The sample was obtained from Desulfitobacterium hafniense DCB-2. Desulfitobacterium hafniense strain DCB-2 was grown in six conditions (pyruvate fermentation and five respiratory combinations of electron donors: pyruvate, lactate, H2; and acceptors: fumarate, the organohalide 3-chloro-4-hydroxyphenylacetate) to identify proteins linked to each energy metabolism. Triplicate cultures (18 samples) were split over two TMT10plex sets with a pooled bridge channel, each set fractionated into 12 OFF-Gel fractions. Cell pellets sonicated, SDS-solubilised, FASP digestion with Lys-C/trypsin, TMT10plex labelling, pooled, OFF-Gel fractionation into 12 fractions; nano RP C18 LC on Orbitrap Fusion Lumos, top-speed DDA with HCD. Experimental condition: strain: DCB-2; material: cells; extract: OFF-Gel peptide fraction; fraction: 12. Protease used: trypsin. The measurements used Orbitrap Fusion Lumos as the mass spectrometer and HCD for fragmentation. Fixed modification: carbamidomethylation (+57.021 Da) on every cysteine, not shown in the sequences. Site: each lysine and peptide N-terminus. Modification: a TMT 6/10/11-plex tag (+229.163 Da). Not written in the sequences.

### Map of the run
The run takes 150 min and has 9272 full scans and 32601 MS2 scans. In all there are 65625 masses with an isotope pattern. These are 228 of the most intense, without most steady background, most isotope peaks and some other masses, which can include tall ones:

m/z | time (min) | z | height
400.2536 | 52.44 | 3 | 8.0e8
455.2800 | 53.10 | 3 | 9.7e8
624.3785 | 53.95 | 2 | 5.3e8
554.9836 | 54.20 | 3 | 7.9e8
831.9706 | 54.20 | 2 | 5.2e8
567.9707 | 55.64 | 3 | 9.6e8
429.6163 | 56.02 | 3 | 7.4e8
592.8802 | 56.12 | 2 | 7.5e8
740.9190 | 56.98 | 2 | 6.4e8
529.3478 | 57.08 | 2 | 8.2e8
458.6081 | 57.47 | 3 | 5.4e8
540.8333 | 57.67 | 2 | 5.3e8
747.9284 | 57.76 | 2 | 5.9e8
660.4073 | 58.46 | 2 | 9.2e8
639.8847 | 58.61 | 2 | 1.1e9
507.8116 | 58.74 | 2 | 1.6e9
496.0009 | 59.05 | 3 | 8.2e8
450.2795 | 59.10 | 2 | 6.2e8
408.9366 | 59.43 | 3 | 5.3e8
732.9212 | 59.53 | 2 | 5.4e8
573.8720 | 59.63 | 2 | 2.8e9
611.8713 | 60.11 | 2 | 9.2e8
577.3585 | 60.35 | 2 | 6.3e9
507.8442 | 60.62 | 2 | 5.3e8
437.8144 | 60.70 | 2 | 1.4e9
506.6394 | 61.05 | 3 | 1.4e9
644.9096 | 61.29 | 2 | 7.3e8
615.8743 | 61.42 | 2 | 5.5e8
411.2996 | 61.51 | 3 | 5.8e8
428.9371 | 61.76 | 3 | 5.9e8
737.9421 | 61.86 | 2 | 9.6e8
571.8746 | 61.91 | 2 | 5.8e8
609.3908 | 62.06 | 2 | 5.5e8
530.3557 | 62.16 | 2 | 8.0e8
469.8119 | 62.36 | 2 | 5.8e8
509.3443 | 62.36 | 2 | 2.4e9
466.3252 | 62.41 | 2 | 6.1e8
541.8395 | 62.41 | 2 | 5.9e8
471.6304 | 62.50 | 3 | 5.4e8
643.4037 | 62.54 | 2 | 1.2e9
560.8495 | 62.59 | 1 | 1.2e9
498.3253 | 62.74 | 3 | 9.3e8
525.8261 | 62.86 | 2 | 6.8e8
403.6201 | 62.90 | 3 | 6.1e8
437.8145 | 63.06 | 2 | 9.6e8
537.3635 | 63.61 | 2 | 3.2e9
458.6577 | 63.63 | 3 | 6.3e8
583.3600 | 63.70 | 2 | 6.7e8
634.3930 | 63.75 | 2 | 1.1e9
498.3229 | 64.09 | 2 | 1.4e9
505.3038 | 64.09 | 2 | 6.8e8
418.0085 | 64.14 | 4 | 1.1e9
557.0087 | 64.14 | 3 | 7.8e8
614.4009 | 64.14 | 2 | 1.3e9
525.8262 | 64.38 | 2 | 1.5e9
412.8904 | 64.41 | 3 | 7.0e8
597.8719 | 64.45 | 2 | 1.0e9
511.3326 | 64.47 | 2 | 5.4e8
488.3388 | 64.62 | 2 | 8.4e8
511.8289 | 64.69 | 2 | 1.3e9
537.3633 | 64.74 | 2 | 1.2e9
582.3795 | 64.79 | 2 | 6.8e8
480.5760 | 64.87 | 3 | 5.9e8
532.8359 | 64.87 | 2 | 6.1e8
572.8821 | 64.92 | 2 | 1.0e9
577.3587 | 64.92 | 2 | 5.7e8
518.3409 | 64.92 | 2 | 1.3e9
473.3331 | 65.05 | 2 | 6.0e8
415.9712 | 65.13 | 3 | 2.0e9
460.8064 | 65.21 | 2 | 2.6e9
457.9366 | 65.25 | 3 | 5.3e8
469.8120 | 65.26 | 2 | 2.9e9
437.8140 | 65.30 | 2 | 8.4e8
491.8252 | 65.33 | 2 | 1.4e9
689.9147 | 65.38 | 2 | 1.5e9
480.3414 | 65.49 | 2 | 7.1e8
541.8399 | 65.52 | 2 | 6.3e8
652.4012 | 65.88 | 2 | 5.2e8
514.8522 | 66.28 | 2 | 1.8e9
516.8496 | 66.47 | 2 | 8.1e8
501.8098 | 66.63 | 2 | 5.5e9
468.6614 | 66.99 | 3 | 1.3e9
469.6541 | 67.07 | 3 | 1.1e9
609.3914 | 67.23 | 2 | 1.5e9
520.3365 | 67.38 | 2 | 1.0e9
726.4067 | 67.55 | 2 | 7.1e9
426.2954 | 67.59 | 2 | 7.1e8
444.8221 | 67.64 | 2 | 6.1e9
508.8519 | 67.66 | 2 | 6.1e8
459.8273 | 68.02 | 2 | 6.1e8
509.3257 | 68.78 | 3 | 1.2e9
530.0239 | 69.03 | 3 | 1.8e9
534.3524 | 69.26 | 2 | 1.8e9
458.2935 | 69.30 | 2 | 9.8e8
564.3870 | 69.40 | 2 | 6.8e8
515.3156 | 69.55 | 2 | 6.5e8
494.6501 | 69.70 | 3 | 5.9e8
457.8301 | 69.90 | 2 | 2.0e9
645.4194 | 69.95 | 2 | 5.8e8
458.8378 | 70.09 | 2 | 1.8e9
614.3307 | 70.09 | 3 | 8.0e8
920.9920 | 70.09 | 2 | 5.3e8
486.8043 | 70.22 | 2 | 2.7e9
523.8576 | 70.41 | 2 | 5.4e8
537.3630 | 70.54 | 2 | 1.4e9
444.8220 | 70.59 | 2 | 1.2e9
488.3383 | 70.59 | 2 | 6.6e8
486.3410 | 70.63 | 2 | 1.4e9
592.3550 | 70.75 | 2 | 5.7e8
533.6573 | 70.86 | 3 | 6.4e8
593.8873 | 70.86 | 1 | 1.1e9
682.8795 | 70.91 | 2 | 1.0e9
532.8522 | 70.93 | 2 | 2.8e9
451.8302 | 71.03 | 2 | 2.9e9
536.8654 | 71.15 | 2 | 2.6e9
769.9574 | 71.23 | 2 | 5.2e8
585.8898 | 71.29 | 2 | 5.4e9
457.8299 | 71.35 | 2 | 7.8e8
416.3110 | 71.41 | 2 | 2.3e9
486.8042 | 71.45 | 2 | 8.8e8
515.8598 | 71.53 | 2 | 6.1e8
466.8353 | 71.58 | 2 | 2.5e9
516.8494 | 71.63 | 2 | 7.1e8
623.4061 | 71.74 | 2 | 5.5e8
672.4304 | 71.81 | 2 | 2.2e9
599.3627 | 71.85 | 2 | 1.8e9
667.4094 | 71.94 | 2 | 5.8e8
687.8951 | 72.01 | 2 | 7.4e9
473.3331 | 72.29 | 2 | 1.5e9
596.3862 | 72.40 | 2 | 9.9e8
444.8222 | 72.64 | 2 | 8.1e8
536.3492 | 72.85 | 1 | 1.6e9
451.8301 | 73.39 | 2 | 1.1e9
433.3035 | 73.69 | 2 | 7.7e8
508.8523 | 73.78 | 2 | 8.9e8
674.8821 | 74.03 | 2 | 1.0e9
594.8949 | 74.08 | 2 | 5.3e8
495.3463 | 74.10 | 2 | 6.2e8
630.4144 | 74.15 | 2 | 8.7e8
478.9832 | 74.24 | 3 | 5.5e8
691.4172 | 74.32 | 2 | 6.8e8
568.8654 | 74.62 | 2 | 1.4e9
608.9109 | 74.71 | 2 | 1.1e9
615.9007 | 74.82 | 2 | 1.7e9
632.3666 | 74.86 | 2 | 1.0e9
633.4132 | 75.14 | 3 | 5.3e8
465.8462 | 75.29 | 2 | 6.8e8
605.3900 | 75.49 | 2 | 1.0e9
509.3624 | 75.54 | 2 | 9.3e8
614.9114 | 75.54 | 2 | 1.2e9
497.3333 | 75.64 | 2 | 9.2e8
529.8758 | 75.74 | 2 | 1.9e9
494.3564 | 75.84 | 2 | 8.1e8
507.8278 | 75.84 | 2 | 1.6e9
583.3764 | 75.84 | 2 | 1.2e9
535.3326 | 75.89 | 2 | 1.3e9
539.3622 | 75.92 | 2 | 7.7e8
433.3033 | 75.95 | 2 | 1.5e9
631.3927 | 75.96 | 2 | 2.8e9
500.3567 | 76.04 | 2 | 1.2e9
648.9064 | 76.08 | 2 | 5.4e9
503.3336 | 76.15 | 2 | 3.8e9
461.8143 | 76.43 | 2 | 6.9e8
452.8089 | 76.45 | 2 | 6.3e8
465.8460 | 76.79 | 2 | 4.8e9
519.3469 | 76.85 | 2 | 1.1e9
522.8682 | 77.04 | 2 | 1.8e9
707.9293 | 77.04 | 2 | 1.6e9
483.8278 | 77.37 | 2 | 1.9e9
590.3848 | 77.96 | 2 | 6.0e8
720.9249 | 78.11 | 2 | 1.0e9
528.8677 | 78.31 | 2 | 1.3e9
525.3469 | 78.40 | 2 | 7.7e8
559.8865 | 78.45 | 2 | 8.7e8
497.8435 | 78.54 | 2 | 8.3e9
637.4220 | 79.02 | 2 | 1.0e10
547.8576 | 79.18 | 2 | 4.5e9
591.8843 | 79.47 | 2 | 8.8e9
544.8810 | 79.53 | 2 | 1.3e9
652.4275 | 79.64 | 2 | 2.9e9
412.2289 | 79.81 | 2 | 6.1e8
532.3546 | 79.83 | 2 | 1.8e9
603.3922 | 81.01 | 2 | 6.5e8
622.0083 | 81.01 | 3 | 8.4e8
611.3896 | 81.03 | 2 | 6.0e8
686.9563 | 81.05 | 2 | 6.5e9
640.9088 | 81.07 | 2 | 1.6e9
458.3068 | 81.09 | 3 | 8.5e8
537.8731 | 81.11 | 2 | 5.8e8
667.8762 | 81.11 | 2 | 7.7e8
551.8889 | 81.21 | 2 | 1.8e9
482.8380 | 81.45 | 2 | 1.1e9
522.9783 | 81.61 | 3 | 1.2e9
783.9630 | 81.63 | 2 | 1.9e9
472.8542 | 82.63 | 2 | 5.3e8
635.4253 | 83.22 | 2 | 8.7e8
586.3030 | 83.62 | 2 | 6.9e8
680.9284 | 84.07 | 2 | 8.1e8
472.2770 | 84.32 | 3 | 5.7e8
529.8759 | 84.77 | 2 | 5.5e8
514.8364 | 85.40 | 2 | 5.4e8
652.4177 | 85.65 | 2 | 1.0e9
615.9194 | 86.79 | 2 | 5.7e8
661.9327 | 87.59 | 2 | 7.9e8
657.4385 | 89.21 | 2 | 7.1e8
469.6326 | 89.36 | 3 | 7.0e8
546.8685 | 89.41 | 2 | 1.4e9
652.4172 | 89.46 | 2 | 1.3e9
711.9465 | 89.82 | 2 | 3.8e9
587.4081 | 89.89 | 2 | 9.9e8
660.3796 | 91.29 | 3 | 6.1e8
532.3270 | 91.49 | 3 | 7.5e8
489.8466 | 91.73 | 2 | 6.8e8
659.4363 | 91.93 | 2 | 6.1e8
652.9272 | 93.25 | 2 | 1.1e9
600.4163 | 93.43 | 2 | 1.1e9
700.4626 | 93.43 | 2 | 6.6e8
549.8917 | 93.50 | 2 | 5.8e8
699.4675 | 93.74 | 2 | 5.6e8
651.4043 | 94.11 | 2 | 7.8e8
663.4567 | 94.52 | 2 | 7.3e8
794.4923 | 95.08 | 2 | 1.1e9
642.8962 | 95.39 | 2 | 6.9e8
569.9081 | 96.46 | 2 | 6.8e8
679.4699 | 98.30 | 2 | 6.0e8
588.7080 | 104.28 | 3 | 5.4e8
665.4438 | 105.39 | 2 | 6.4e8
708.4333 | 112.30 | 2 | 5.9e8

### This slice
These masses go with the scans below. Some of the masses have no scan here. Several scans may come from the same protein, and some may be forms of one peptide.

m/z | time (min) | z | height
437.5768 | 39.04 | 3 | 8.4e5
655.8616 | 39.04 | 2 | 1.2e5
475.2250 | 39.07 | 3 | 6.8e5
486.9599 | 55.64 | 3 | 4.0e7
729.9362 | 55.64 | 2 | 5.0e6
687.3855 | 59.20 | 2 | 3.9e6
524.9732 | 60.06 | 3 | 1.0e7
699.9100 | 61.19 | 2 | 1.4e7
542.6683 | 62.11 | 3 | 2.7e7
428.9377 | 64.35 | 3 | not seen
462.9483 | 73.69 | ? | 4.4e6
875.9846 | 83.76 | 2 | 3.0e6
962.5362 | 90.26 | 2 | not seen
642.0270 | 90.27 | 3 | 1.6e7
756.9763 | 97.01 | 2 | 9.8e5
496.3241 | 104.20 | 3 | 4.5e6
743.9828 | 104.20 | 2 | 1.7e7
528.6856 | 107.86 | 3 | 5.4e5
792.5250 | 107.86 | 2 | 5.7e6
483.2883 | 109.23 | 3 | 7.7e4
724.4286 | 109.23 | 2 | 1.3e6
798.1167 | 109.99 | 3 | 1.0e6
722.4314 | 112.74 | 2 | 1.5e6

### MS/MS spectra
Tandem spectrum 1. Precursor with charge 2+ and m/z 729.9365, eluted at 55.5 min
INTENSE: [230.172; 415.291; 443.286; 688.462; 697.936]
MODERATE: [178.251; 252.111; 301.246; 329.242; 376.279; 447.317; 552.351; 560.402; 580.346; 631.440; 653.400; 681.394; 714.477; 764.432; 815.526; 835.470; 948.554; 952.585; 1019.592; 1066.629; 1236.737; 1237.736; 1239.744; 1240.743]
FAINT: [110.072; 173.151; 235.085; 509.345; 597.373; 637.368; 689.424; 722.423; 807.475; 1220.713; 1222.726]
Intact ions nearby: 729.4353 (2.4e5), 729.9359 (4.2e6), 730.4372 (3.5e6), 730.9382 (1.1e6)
Assignments:
mz,ion
376.279,y1
447.317,y2
560.402,y3
631.440,y4
329.242,b1
443.286,b2
580.346,b3
681.394,b4
714.477,y5-64
815.526,y6-64
952.585,y7-64
1066.629,y8-64
764.432,b5-64
835.470,b6-64
948.554,b7-64
1019.592,b8-64
301.246,a1
415.291,a2
552.351,a3
653.400,a4
697.936,p-64^2
110.072,immonium H
230.172,intact tag
Proposed peptide: VNHTM(+15.99)ALAK
Match probability: 99%
Protein: C_GCAxxG_C_C family protein (Dhaf_1199, B8G142)

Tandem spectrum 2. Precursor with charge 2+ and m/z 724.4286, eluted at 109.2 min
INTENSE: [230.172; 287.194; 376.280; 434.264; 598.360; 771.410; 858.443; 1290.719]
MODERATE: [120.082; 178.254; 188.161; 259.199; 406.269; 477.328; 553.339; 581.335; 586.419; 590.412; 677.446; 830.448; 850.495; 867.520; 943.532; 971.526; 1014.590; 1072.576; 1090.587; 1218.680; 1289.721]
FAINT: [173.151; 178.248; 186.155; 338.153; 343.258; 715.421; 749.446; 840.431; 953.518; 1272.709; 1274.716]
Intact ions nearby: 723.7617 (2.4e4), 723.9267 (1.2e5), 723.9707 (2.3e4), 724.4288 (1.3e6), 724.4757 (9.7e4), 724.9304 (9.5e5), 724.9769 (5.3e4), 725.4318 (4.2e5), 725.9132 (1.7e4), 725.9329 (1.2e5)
Assignments:
mz,ion
376.280,y1
477.328,y2
590.412,y3
677.446,y4
867.520,y5
1014.590,y6
287.194,b1
434.264,b2
581.335,b3
771.410,b4
858.443,b5
971.526,b6
1072.576,b7
850.495,y5-17
840.431,b5-18
953.518,b6-18
259.199,a1
406.269,a2
553.339,a3
830.448,a5
943.532,a6
715.421,p-18^2
338.153,int. FW(+3.99)
120.082,immonium F
230.172,intact tag
Proposed peptide: GFFW(+3.99)SLTK
Match probability: 90%
Protein: Cell division protein SepF (sepF, Q24TG6)

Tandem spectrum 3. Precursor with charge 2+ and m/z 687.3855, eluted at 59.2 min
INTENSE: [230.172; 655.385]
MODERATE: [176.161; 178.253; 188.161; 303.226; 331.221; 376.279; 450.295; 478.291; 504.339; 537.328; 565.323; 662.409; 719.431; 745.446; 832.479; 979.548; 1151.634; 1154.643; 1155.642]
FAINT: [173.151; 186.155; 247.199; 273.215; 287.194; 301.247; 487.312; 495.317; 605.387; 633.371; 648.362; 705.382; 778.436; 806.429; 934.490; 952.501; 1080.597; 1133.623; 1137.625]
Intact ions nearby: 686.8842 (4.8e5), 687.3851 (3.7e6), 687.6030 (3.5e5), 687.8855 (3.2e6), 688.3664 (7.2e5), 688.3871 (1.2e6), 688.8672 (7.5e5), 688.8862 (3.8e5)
Assignments:
mz,ion
376.279,y1
504.339,y2
605.387,y3
662.409,y4
331.221,b1
478.291,b2
565.323,b3
487.312,y2-17
745.446,y5-64
832.479,y6-64
979.548,y7-64
648.362,b4-64
705.382,b5-64
806.429,b6-64
934.490,b7-64
303.226,a1
450.295,a2
537.328,a3
655.385,p-64^2
230.172,intact tag
Proposed peptide: TFSM(+15.99)GTQK
Match probability: 99%
Protein: Probable butyrate:acetyl-CoA coenzyme A-transferase (Dhaf_2858, B8FXG2)

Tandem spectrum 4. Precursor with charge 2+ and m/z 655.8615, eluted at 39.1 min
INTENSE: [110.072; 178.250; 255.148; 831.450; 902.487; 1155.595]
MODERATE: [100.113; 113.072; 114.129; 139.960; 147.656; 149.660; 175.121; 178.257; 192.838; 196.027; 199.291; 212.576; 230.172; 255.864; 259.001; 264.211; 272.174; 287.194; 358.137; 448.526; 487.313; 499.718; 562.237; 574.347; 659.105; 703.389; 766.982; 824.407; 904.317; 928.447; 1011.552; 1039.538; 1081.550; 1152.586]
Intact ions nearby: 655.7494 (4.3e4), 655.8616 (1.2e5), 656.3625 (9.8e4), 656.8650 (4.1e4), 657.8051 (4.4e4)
Assignments:
mz,ion
175.121,y1
272.174,y2
824.407,y7
287.194,b1
487.313,b3
574.347,b4
703.389,b5
831.450,b6
902.487,b7
1039.538,b8
255.148,y2-17
1011.552,a8
110.072,immonium H
230.172,intact tag
Proposed peptide: GTVSEQAHPR
Match probability: 99%
Protein: C_GCAxxG_C_C family protein (Dhaf_3143, B8G0A5)

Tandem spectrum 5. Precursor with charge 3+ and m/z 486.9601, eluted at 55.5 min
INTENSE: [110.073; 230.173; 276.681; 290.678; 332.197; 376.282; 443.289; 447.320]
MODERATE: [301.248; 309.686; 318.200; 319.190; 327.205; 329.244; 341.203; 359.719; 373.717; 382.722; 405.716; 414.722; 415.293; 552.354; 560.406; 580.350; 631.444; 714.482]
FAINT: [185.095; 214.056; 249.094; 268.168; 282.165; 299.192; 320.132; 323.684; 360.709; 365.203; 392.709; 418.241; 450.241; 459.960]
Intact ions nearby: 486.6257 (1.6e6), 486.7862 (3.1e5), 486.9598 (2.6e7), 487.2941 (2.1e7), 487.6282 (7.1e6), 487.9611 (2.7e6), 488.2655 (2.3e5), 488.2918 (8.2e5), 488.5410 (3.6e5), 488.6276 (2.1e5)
Same neutral mass as scan 1, in a different charge state and at about the same time. The peaks in common include scan 1's b1, b2, b3, y1, y2, y3 and y4.
Assignments:
mz,ion
376.282,y1
447.320,y2
560.406,y3
631.444,y4
329.244,b1
443.289,b2
580.350,b3
290.678,b3^2
341.203,b4^2
414.722,b5^2
450.241,b6^2
714.482,y5-64
282.165,b3-17^2
332.197,b4-18^2
405.716,b5-18^2
301.248,a1
415.293,a2
552.354,a3
249.094,int. TM(+15.99)
320.132,int. TM(+15.99)A
110.073,immonium H
230.173,intact tag
Proposed peptide: VNHTM(+15.99)ALAK
Match probability: 99%
Protein: C_GCAxxG_C_C family protein (Dhaf_1199, B8G142)

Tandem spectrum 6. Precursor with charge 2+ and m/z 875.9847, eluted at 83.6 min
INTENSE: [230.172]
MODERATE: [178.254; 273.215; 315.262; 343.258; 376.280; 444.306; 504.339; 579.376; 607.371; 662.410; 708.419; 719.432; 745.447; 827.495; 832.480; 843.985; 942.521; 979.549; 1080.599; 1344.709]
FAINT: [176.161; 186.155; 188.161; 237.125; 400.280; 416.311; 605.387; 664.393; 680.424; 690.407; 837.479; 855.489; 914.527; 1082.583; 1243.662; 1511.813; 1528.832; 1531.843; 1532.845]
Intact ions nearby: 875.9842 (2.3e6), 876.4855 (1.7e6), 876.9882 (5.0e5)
Compared with scan 3, this peptide measures about 377.20 Da heavier. The peaks in common include scan 3's y1, y2, y3 and y4. Moved by the same mass: that scan's b1 to 708.419 (b4 here), b2 to 855.489 (b5 here), b3 to 942.521 (b6 here).
Assignments:
mz,ion
376.280,y1
504.339,y2
605.387,y3
662.410,y4
343.258,b1
444.306,b2
607.371,b3
708.419,b4
855.489,b5
942.521,b6
745.447,y5-64
832.480,y6-64
979.549,y7-64
1080.599,y8-64
1243.662,y9-64
1344.709,y10-64
690.407,b4-18
837.479,b5-18
1082.583,b8-64
315.262,a1
416.311,a2
579.376,a3
680.424,a4
827.495,a5
914.527,a6
843.985,p-64^2
230.172,intact tag
Proposed peptide: LTYTFSM(+15.99)GTQK
Match probability: 99%
Protein: Probable butyrate:acetyl-CoA coenzyme A-transferase (Dhaf_2858, B8FXG2)

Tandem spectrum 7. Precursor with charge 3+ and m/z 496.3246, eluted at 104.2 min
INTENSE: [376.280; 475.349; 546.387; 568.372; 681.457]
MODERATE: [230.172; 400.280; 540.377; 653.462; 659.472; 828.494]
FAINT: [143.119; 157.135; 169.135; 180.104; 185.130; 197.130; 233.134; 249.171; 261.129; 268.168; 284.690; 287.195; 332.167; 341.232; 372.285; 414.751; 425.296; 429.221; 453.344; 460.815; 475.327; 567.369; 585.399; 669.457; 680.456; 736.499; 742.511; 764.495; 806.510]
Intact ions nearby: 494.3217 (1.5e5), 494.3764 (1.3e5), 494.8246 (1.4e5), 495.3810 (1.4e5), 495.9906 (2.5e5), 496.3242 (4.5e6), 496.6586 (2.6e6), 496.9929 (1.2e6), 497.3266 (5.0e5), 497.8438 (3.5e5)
Assignments:
mz,ion
376.280,y1
475.349,y2
546.387,y3
659.472,y4
806.510,y5
287.195,b1
400.280,b2
568.372,b4
681.457,b5
828.494,b6
742.511,y5-64
764.495,b6-64
372.285,a2
540.377,a4
653.462,a5
157.135,int. AL-28
185.130,int. AL
233.134,int. LM(+15.99)-28
261.129,int. LM(+15.99)
332.167,int. ALM(+15.99)
429.221,int. PALM(+15.99)
230.172,intact tag
Proposed peptide: GLPALM(+15.99)LAVK
Match probability: 99%
Protein: MazG family protein (Dhaf_0134, B8FZC0)

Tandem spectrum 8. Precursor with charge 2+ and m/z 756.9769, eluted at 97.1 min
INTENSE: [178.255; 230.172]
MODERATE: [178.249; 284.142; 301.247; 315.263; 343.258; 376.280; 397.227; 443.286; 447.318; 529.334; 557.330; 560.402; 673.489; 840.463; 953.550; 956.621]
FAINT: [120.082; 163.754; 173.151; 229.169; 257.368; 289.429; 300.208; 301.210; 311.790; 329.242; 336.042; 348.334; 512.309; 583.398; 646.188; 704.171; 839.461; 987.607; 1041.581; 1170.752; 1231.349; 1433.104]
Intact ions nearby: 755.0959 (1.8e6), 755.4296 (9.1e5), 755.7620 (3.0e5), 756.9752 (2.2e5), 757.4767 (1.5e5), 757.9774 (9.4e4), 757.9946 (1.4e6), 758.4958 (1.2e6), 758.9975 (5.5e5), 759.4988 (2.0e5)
Assignments:
mz,ion
376.280,y1
447.318,y2
560.402,y3
673.489,y4
956.621,y6
329.242,b1
443.286,b2
557.330,b3
840.463,b5
953.550,b6
301.247,a1
529.334,a3
397.227,int. PWI
230.172,intact tag
Proposed peptide: VNNPWIIAK
Match probability: 99%
Protein: Probable butyrate:acetyl-CoA coenzyme A-transferase (Dhaf_2858, B8FXG2)

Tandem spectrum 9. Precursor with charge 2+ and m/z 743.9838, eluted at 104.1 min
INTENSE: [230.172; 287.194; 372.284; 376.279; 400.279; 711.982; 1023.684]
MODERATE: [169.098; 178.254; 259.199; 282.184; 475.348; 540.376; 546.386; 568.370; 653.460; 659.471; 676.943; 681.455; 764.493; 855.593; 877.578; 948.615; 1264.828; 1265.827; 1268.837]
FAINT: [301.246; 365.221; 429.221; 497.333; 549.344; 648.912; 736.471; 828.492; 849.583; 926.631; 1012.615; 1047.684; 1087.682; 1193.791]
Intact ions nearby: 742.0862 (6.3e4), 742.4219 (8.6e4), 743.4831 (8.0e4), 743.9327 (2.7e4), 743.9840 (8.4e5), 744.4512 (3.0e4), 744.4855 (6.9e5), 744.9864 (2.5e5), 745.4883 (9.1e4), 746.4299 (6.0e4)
Same neutral mass as scan 7, at another charge and at about the same time. Recurring here: that scan's b2, b4, b5, b6, y1, y2, y3 and y4.
Assignments:
mz,ion
376.279,y1
475.348,y2
546.386,y3
659.471,y4
1087.682,y8
287.194,b1
400.279,b2
497.333,b3
568.370,b4
681.455,b5
828.492,b6
1012.615,b8
855.593,y6-64
926.631,y7-64
1023.684,y8-64
764.493,b6-64
877.578,b7-64
948.615,b8-64
1047.684,b9-64
259.199,a1
372.284,a2
540.376,a4
653.460,a5
711.982,p-64^2
169.098,int. PA
282.184,int. LPA
429.221,int. PALM(+15.99)
230.172,intact tag
Proposed peptide: GLPALM(+15.99)LAVK
Match probability: 99%
Protein: MazG family protein (Dhaf_0134, B8FZC0)

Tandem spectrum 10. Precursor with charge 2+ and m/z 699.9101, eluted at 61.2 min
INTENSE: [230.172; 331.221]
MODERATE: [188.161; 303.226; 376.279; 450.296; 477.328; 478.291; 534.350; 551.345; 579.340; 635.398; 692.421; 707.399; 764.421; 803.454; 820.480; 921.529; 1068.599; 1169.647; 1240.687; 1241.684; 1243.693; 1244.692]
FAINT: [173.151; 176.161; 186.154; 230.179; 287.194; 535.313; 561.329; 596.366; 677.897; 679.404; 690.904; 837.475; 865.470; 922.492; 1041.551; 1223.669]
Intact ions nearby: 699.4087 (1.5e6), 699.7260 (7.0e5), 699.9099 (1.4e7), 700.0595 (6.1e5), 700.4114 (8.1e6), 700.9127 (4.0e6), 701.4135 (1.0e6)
Assignments:
mz,ion
376.279,y1
477.328,y2
534.350,y3
635.398,y4
692.421,y5
820.480,y6
921.529,y7
1068.599,y8
331.221,b1
478.291,b2
579.340,b3
707.399,b4
764.421,b5
865.470,b6
922.492,b7
803.454,y6-17
561.329,b3-18
303.226,a1
450.296,a2
551.345,a3
679.404,a4
837.475,a6
690.904,p-18^2
230.172,intact tag
Proposed peptide: TFTQGTGTK
Match probability: 99%
Protein: Major facilitator superfamily MFS_1 (Dhaf_0381, B8G1S5)

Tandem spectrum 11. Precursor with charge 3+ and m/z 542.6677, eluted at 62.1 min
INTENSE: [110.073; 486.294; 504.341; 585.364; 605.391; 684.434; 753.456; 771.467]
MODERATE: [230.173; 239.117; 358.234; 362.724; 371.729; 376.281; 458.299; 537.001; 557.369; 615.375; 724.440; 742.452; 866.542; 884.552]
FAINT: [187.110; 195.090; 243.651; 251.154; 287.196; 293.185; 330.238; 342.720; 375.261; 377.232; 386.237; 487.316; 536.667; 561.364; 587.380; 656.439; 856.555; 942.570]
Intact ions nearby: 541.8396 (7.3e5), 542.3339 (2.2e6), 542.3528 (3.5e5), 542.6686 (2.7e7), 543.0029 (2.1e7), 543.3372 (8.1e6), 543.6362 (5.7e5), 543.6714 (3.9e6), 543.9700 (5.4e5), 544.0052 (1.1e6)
Assignments:
mz,ion
376.281,y1
504.341,y2
605.391,y3
742.452,y4
371.729,y4^2
942.570,y6
287.196,b1
358.234,b2
486.294,b3
585.364,b4
684.434,b5
771.467,b6
884.552,b7
487.316,y2-17
587.380,y3-18
724.440,y4-18
362.724,y4-18^2
753.456,b6-18
866.542,b7-18
330.238,a2
458.299,a3
557.369,a4
656.439,a5
856.555,a7
536.667,p-18^3
187.110,int. VS
239.117,int. HT
251.154,int. IH
110.073,immonium H
230.173,intact tag
Proposed peptide: GAQVVSIHTQK
Match probability: 99%
Protein: Cell division protein SepF (sepF, Q24TG6)

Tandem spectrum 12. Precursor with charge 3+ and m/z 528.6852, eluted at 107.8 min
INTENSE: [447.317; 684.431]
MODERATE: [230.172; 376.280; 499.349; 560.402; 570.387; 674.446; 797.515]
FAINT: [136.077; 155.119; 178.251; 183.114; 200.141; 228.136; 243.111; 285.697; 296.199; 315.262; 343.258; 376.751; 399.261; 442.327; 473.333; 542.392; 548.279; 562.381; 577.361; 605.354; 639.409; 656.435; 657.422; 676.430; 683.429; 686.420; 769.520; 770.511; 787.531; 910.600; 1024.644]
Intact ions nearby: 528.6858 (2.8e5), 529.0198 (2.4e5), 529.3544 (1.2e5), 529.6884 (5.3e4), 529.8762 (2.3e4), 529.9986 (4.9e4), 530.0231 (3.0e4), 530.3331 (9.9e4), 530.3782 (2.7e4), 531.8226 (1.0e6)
Assignments:
mz,ion
376.280,y1
447.317,y2
560.402,y3
674.446,y4
787.531,y5
343.258,b1
442.327,b2
499.349,b3
570.387,b4
684.431,b5
797.515,b6
910.600,b7
1024.644,b8
542.392,y3-18
656.435,y4-18
657.422,y4-17
770.511,y5-17
315.262,a1
769.520,a6
200.141,int. NI-28
228.136,int. NI
243.111,int. GAN
230.172,intact tag
Proposed peptide: IVGANILNIAK
Match probability: 99%
Protein: S-adenosylmethionine decarboxylase proenzyme (speD, B8G177)

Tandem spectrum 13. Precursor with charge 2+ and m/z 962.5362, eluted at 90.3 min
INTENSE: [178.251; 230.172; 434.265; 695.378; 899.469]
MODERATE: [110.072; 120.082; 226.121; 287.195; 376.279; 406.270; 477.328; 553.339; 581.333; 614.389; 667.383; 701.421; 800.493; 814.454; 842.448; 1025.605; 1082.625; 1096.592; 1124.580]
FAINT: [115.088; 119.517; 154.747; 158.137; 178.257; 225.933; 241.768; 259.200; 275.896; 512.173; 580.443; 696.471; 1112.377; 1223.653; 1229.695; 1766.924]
Assignments:
mz,ion
376.279,y1
477.328,y2
614.389,y3
701.421,y4
800.493,y5
1025.605,y7
1082.625,y8
1229.695,y9
287.195,b1
434.265,b2
581.333,b3
695.378,b4
842.448,b5
899.469,b6
1124.580,b8
1223.653,b9
259.200,a1
406.270,a2
553.339,a3
667.383,a4
814.454,a5
1096.592,a8
226.121,int. PQ
110.072,immonium H
120.082,immonium F
230.172,intact tag
Proposed peptide: GFFNFGPQVSHTK
Match probability: 99%
Protein: Probable butyrate:acetyl-CoA coenzyme A-transferase (Dhaf_2858, B8FXG2)

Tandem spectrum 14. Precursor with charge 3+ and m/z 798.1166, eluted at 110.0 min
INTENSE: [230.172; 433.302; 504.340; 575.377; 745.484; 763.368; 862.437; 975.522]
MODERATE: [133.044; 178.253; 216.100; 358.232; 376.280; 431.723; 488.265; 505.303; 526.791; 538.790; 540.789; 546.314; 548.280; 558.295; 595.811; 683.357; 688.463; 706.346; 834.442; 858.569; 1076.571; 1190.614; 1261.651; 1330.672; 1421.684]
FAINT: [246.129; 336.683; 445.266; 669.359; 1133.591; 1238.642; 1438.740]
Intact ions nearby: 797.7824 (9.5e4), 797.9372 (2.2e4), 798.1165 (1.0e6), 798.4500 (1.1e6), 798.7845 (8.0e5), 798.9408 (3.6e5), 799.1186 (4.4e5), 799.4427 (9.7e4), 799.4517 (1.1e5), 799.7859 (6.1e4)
Assignments:
mz,ion
376.280,y1
433.302,y2
504.340,y3
575.377,y4
688.463,y5
745.484,y6
858.569,y7
445.266,b3
546.314,b4
706.346,b5
763.368,b6
862.437,b7
975.522,b8
1076.571,b9
1133.591,b10
1190.614,b11
1261.651,b12
1421.684,b13
834.442,a7
216.100,int. TGG
133.044,immonium C(cam)
230.172,intact tag
Proposed peptide: SGATCGVLTGGACLIGLAAGK
Match probability: 99%
Protein: C_GCAxxG_C_C family protein (Dhaf_3143, B8G0A5)

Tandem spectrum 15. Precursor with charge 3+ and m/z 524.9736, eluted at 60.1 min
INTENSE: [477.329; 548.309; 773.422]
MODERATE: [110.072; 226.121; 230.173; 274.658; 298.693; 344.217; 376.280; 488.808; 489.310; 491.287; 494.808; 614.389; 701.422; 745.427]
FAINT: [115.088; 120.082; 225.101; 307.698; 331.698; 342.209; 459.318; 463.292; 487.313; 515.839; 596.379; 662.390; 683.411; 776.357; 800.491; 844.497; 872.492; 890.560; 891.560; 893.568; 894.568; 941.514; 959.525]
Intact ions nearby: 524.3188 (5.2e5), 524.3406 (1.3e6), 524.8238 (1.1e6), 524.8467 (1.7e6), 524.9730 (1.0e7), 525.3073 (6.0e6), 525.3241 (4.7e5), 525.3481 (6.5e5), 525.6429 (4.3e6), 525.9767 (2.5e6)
Relative to scan 13, this peptide measures about 351.16 Da lighter. Shared peaks include scan 13's y1, y2, y3, y4 and y5. Shifted by that mass: that scan's b4 to 344.217 (b1 here), b5 to 491.287 (b2 here), b6 to 548.309 (b3 here), b8 to 773.422 (b5 here), b9 to 872.492 (b6 here).
Assignments:
mz,ion
376.280,y1
477.329,y2
614.389,y3
307.698,y3^2
701.422,y4
800.491,y5
344.217,b1
491.287,b2
548.309,b3
773.422,b5
872.492,b6
959.525,b7
459.318,y2-18
596.379,y3-18
298.693,y3-18^2
683.411,y4-18
342.209,y4-18^2
941.514,b7-18
463.292,a2
745.427,a5
844.497,a6
225.101,int. SH
226.121,int. PQ
110.072,immonium H
120.082,immonium F
230.173,intact tag
Proposed peptide: NFGPQVSHTK
Match probability: 99%
Protein: Probable butyrate:acetyl-CoA coenzyme A-transferase (Dhaf_2858, B8FXG2)

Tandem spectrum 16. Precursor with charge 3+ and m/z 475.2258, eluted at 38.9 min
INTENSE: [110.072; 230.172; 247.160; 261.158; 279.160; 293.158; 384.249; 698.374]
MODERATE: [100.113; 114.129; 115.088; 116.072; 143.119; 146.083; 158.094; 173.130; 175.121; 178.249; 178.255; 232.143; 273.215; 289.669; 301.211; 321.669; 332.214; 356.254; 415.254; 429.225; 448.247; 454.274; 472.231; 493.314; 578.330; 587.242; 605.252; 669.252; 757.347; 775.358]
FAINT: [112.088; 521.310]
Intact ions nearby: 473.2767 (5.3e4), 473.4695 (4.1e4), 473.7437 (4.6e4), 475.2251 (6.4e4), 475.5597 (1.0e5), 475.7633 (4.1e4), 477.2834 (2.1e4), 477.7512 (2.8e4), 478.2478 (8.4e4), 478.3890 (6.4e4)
Assignments:
mz,ion
175.121,y1
232.143,y2
669.252,y6
301.211,b1
448.247,b2
293.158,b3^2
321.669,b4^2
158.094,y1-17
384.249,b2-64
521.310,b3-64
578.330,b4-64
273.215,a1
110.072,immonium H
112.088,immonium R-17
230.172,intact tag
Proposed peptide: AM(+15.99)HGLCGGM(+31.99)GR
Match probability: 85%
Protein: C_GCAxxG_C_C family protein (Dhaf_3143, B8G0A5)

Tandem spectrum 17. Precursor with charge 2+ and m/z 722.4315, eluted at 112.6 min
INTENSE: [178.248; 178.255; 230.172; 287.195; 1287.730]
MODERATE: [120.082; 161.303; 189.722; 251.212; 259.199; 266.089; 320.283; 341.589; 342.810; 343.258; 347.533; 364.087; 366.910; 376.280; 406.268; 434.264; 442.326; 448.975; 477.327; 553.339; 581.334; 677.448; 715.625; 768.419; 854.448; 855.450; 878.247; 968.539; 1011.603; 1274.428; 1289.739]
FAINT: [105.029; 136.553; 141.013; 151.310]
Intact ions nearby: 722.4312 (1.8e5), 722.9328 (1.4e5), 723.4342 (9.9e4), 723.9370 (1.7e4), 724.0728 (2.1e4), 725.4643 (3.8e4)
Relative to scan 2, the neutral mass is about 3.99 Da lighter. Recurring here: scan 2's b1, b2, b3, y1, y2 and y4. Shifted by that mass: scan 2's b5 to 854.448.
Assignments:
mz,ion
376.280,y1
477.327,y2
677.448,y4
287.195,b1
434.264,b2
581.334,b3
854.448,b5
259.199,a1
406.268,a2
553.339,a3
120.082,immonium F
230.172,intact tag
855.450,b5 iso1
Proposed peptide: GFFWSLTK
Match probability: 99%
Protein: Cell division protein SepF (sepF, Q24TG6)

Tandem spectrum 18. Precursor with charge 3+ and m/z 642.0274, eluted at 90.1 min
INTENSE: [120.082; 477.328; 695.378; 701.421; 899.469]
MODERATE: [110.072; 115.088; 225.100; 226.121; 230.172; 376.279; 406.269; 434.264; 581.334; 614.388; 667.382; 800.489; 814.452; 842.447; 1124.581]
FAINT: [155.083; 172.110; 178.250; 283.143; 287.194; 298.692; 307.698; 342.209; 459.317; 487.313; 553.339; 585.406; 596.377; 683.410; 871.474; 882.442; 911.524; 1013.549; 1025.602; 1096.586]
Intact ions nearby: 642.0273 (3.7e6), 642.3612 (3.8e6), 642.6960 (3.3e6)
Same neutral mass as scan 13, in a different charge state and at about the same time. Shared peaks include that scan's b6, b8, y1, y2, y3, y4, y5 and y7.
Assignments:
mz,ion
376.279,y1
477.328,y2
614.388,y3
307.698,y3^2
701.421,y4
800.489,y5
1025.602,y7
287.194,b1
434.264,b2
581.334,b3
695.378,b4
842.447,b5
899.469,b6
1124.581,b8
459.317,y2-18
596.377,y3-18
298.692,y3-18^2
683.410,y4-18
342.209,y4-18^2
911.524,y6-17
882.442,b6-17
406.269,a2
553.339,a3
667.382,a4
814.452,a5
871.474,a6
1096.586,a8
155.083,int. GP
225.100,int. SH
226.121,int. PQ
283.143,int. GPQ
110.072,immonium H
120.082,immonium F
230.172,intact tag
Proposed peptide: GFFNFGPQVSHTK
Match probability: 99%
Protein: Probable butyrate:acetyl-CoA coenzyme A-transferase (Dhaf_2858, B8FXG2)

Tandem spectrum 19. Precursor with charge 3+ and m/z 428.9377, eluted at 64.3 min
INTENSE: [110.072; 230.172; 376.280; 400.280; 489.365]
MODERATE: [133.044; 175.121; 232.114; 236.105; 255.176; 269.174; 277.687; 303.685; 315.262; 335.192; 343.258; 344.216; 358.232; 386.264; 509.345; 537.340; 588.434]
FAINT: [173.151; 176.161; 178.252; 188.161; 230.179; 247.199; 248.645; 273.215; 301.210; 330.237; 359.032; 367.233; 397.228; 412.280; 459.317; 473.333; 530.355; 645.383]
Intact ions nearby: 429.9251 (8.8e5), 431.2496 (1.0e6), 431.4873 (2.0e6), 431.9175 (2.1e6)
Assignments:
mz,ion
376.280,y1
489.365,y2
588.434,y3
343.258,b1
400.280,b2
537.340,b3
269.174,b3^2
315.262,a1
509.345,a3
110.072,immonium H
133.044,immonium C(cam)
230.172,intact tag
Proposed peptide: IGHCVLK
Match probability: 99%
Protein: NADPH-dependent FMN reductase (Dhaf_1125, B8FZW1)

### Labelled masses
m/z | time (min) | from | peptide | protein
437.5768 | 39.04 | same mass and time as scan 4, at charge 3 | GTVSEQAHPR | C_GCAxxG_C_C family protein (B8G0A5)
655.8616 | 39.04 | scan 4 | GTVSEQAHPR | C_GCAxxG_C_C family protein (B8G0A5)
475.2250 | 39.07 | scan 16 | AM(+15.99)HGLCGGM(+31.99)GR | C_GCAxxG_C_C family protein (B8G0A5)
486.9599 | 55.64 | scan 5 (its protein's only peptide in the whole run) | VNHTM(+15.99)ALAK | C_GCAxxG_C_C family protein (B8G142) (rests on one peptide)
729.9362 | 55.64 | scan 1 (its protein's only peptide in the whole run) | VNHTM(+15.99)ALAK | C_GCAxxG_C_C family protein (B8G142) (rests on one peptide)
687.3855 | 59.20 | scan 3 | TFSM(+15.99)GTQK | Probable butyrate:acetyl-CoA coenzyme A-transferase (B8FXG2)
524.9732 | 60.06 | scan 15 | NFGPQVSHTK | Probable butyrate:acetyl-CoA coenzyme A-transferase (B8FXG2)
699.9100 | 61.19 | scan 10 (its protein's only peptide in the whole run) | TFTQGTGTK | Major facilitator superfamily MFS_1 (B8G1S5) (rests on one peptide)
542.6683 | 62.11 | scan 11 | GAQVVSIHTQK | sepF
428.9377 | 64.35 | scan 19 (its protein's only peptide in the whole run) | IGHCVLK | NADPH-dependent FMN reductase (B8FZW1) (rests on one peptide)
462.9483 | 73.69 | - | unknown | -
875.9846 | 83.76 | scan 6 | LTYTFSM(+15.99)GTQK | Probable butyrate:acetyl-CoA coenzyme A-transferase (B8FXG2)
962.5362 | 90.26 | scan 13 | GFFNFGPQVSHTK | Probable butyrate:acetyl-CoA coenzyme A-transferase (B8FXG2)
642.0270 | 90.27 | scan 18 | GFFNFGPQVSHTK | Probable butyrate:acetyl-CoA coenzyme A-transferase (B8FXG2)
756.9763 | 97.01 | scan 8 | VNNPWIIAK | Probable butyrate:acetyl-CoA coenzyme A-transferase (B8FXG2)
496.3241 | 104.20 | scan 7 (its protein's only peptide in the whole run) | GLPALM(+15.99)LAVK | MazG family protein (B8FZC0) (rests on one peptide)
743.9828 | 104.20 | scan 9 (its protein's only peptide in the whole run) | GLPALM(+15.99)LAVK | MazG family protein (B8FZC0) (rests on one peptide)
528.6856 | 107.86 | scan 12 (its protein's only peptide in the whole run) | IVGANILNIAK | speD (rests on one peptide)
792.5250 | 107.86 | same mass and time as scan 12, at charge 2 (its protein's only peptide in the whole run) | IVGANILNIAK | speD (rests on one peptide)
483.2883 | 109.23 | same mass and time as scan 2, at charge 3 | GFFW(+3.99)SLTK | sepF
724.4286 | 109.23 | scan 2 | GFFW(+3.99)SLTK | sepF
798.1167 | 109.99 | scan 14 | SGATCGVLTGGACLIGLAAGK | C_GCAxxG_C_C family protein (B8G0A5)
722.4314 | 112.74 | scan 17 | GFFWSLTK | sepF

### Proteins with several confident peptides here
- Scans 2, 11 and 17: 2 peptides of Cell division protein SepF (sepF, Q24TG6). These scans cover residues 47-57 and 144-151 of its 151 residues.
- Scans 3, 6, 8, 13, 15 and 18: 5 peptides of Probable butyrate:acetyl-CoA coenzyme A-transferase (Dhaf_2858, B8FXG2). These scans cover residues 131-143, 270-280 and 299-307 of its 446 residues.
- Scans 4, 14 and 16: 3 peptides of C_GCAxxG_C_C family protein (Dhaf_3143, B8G0A5). These scans cover residues 40-81 of its 149 residues.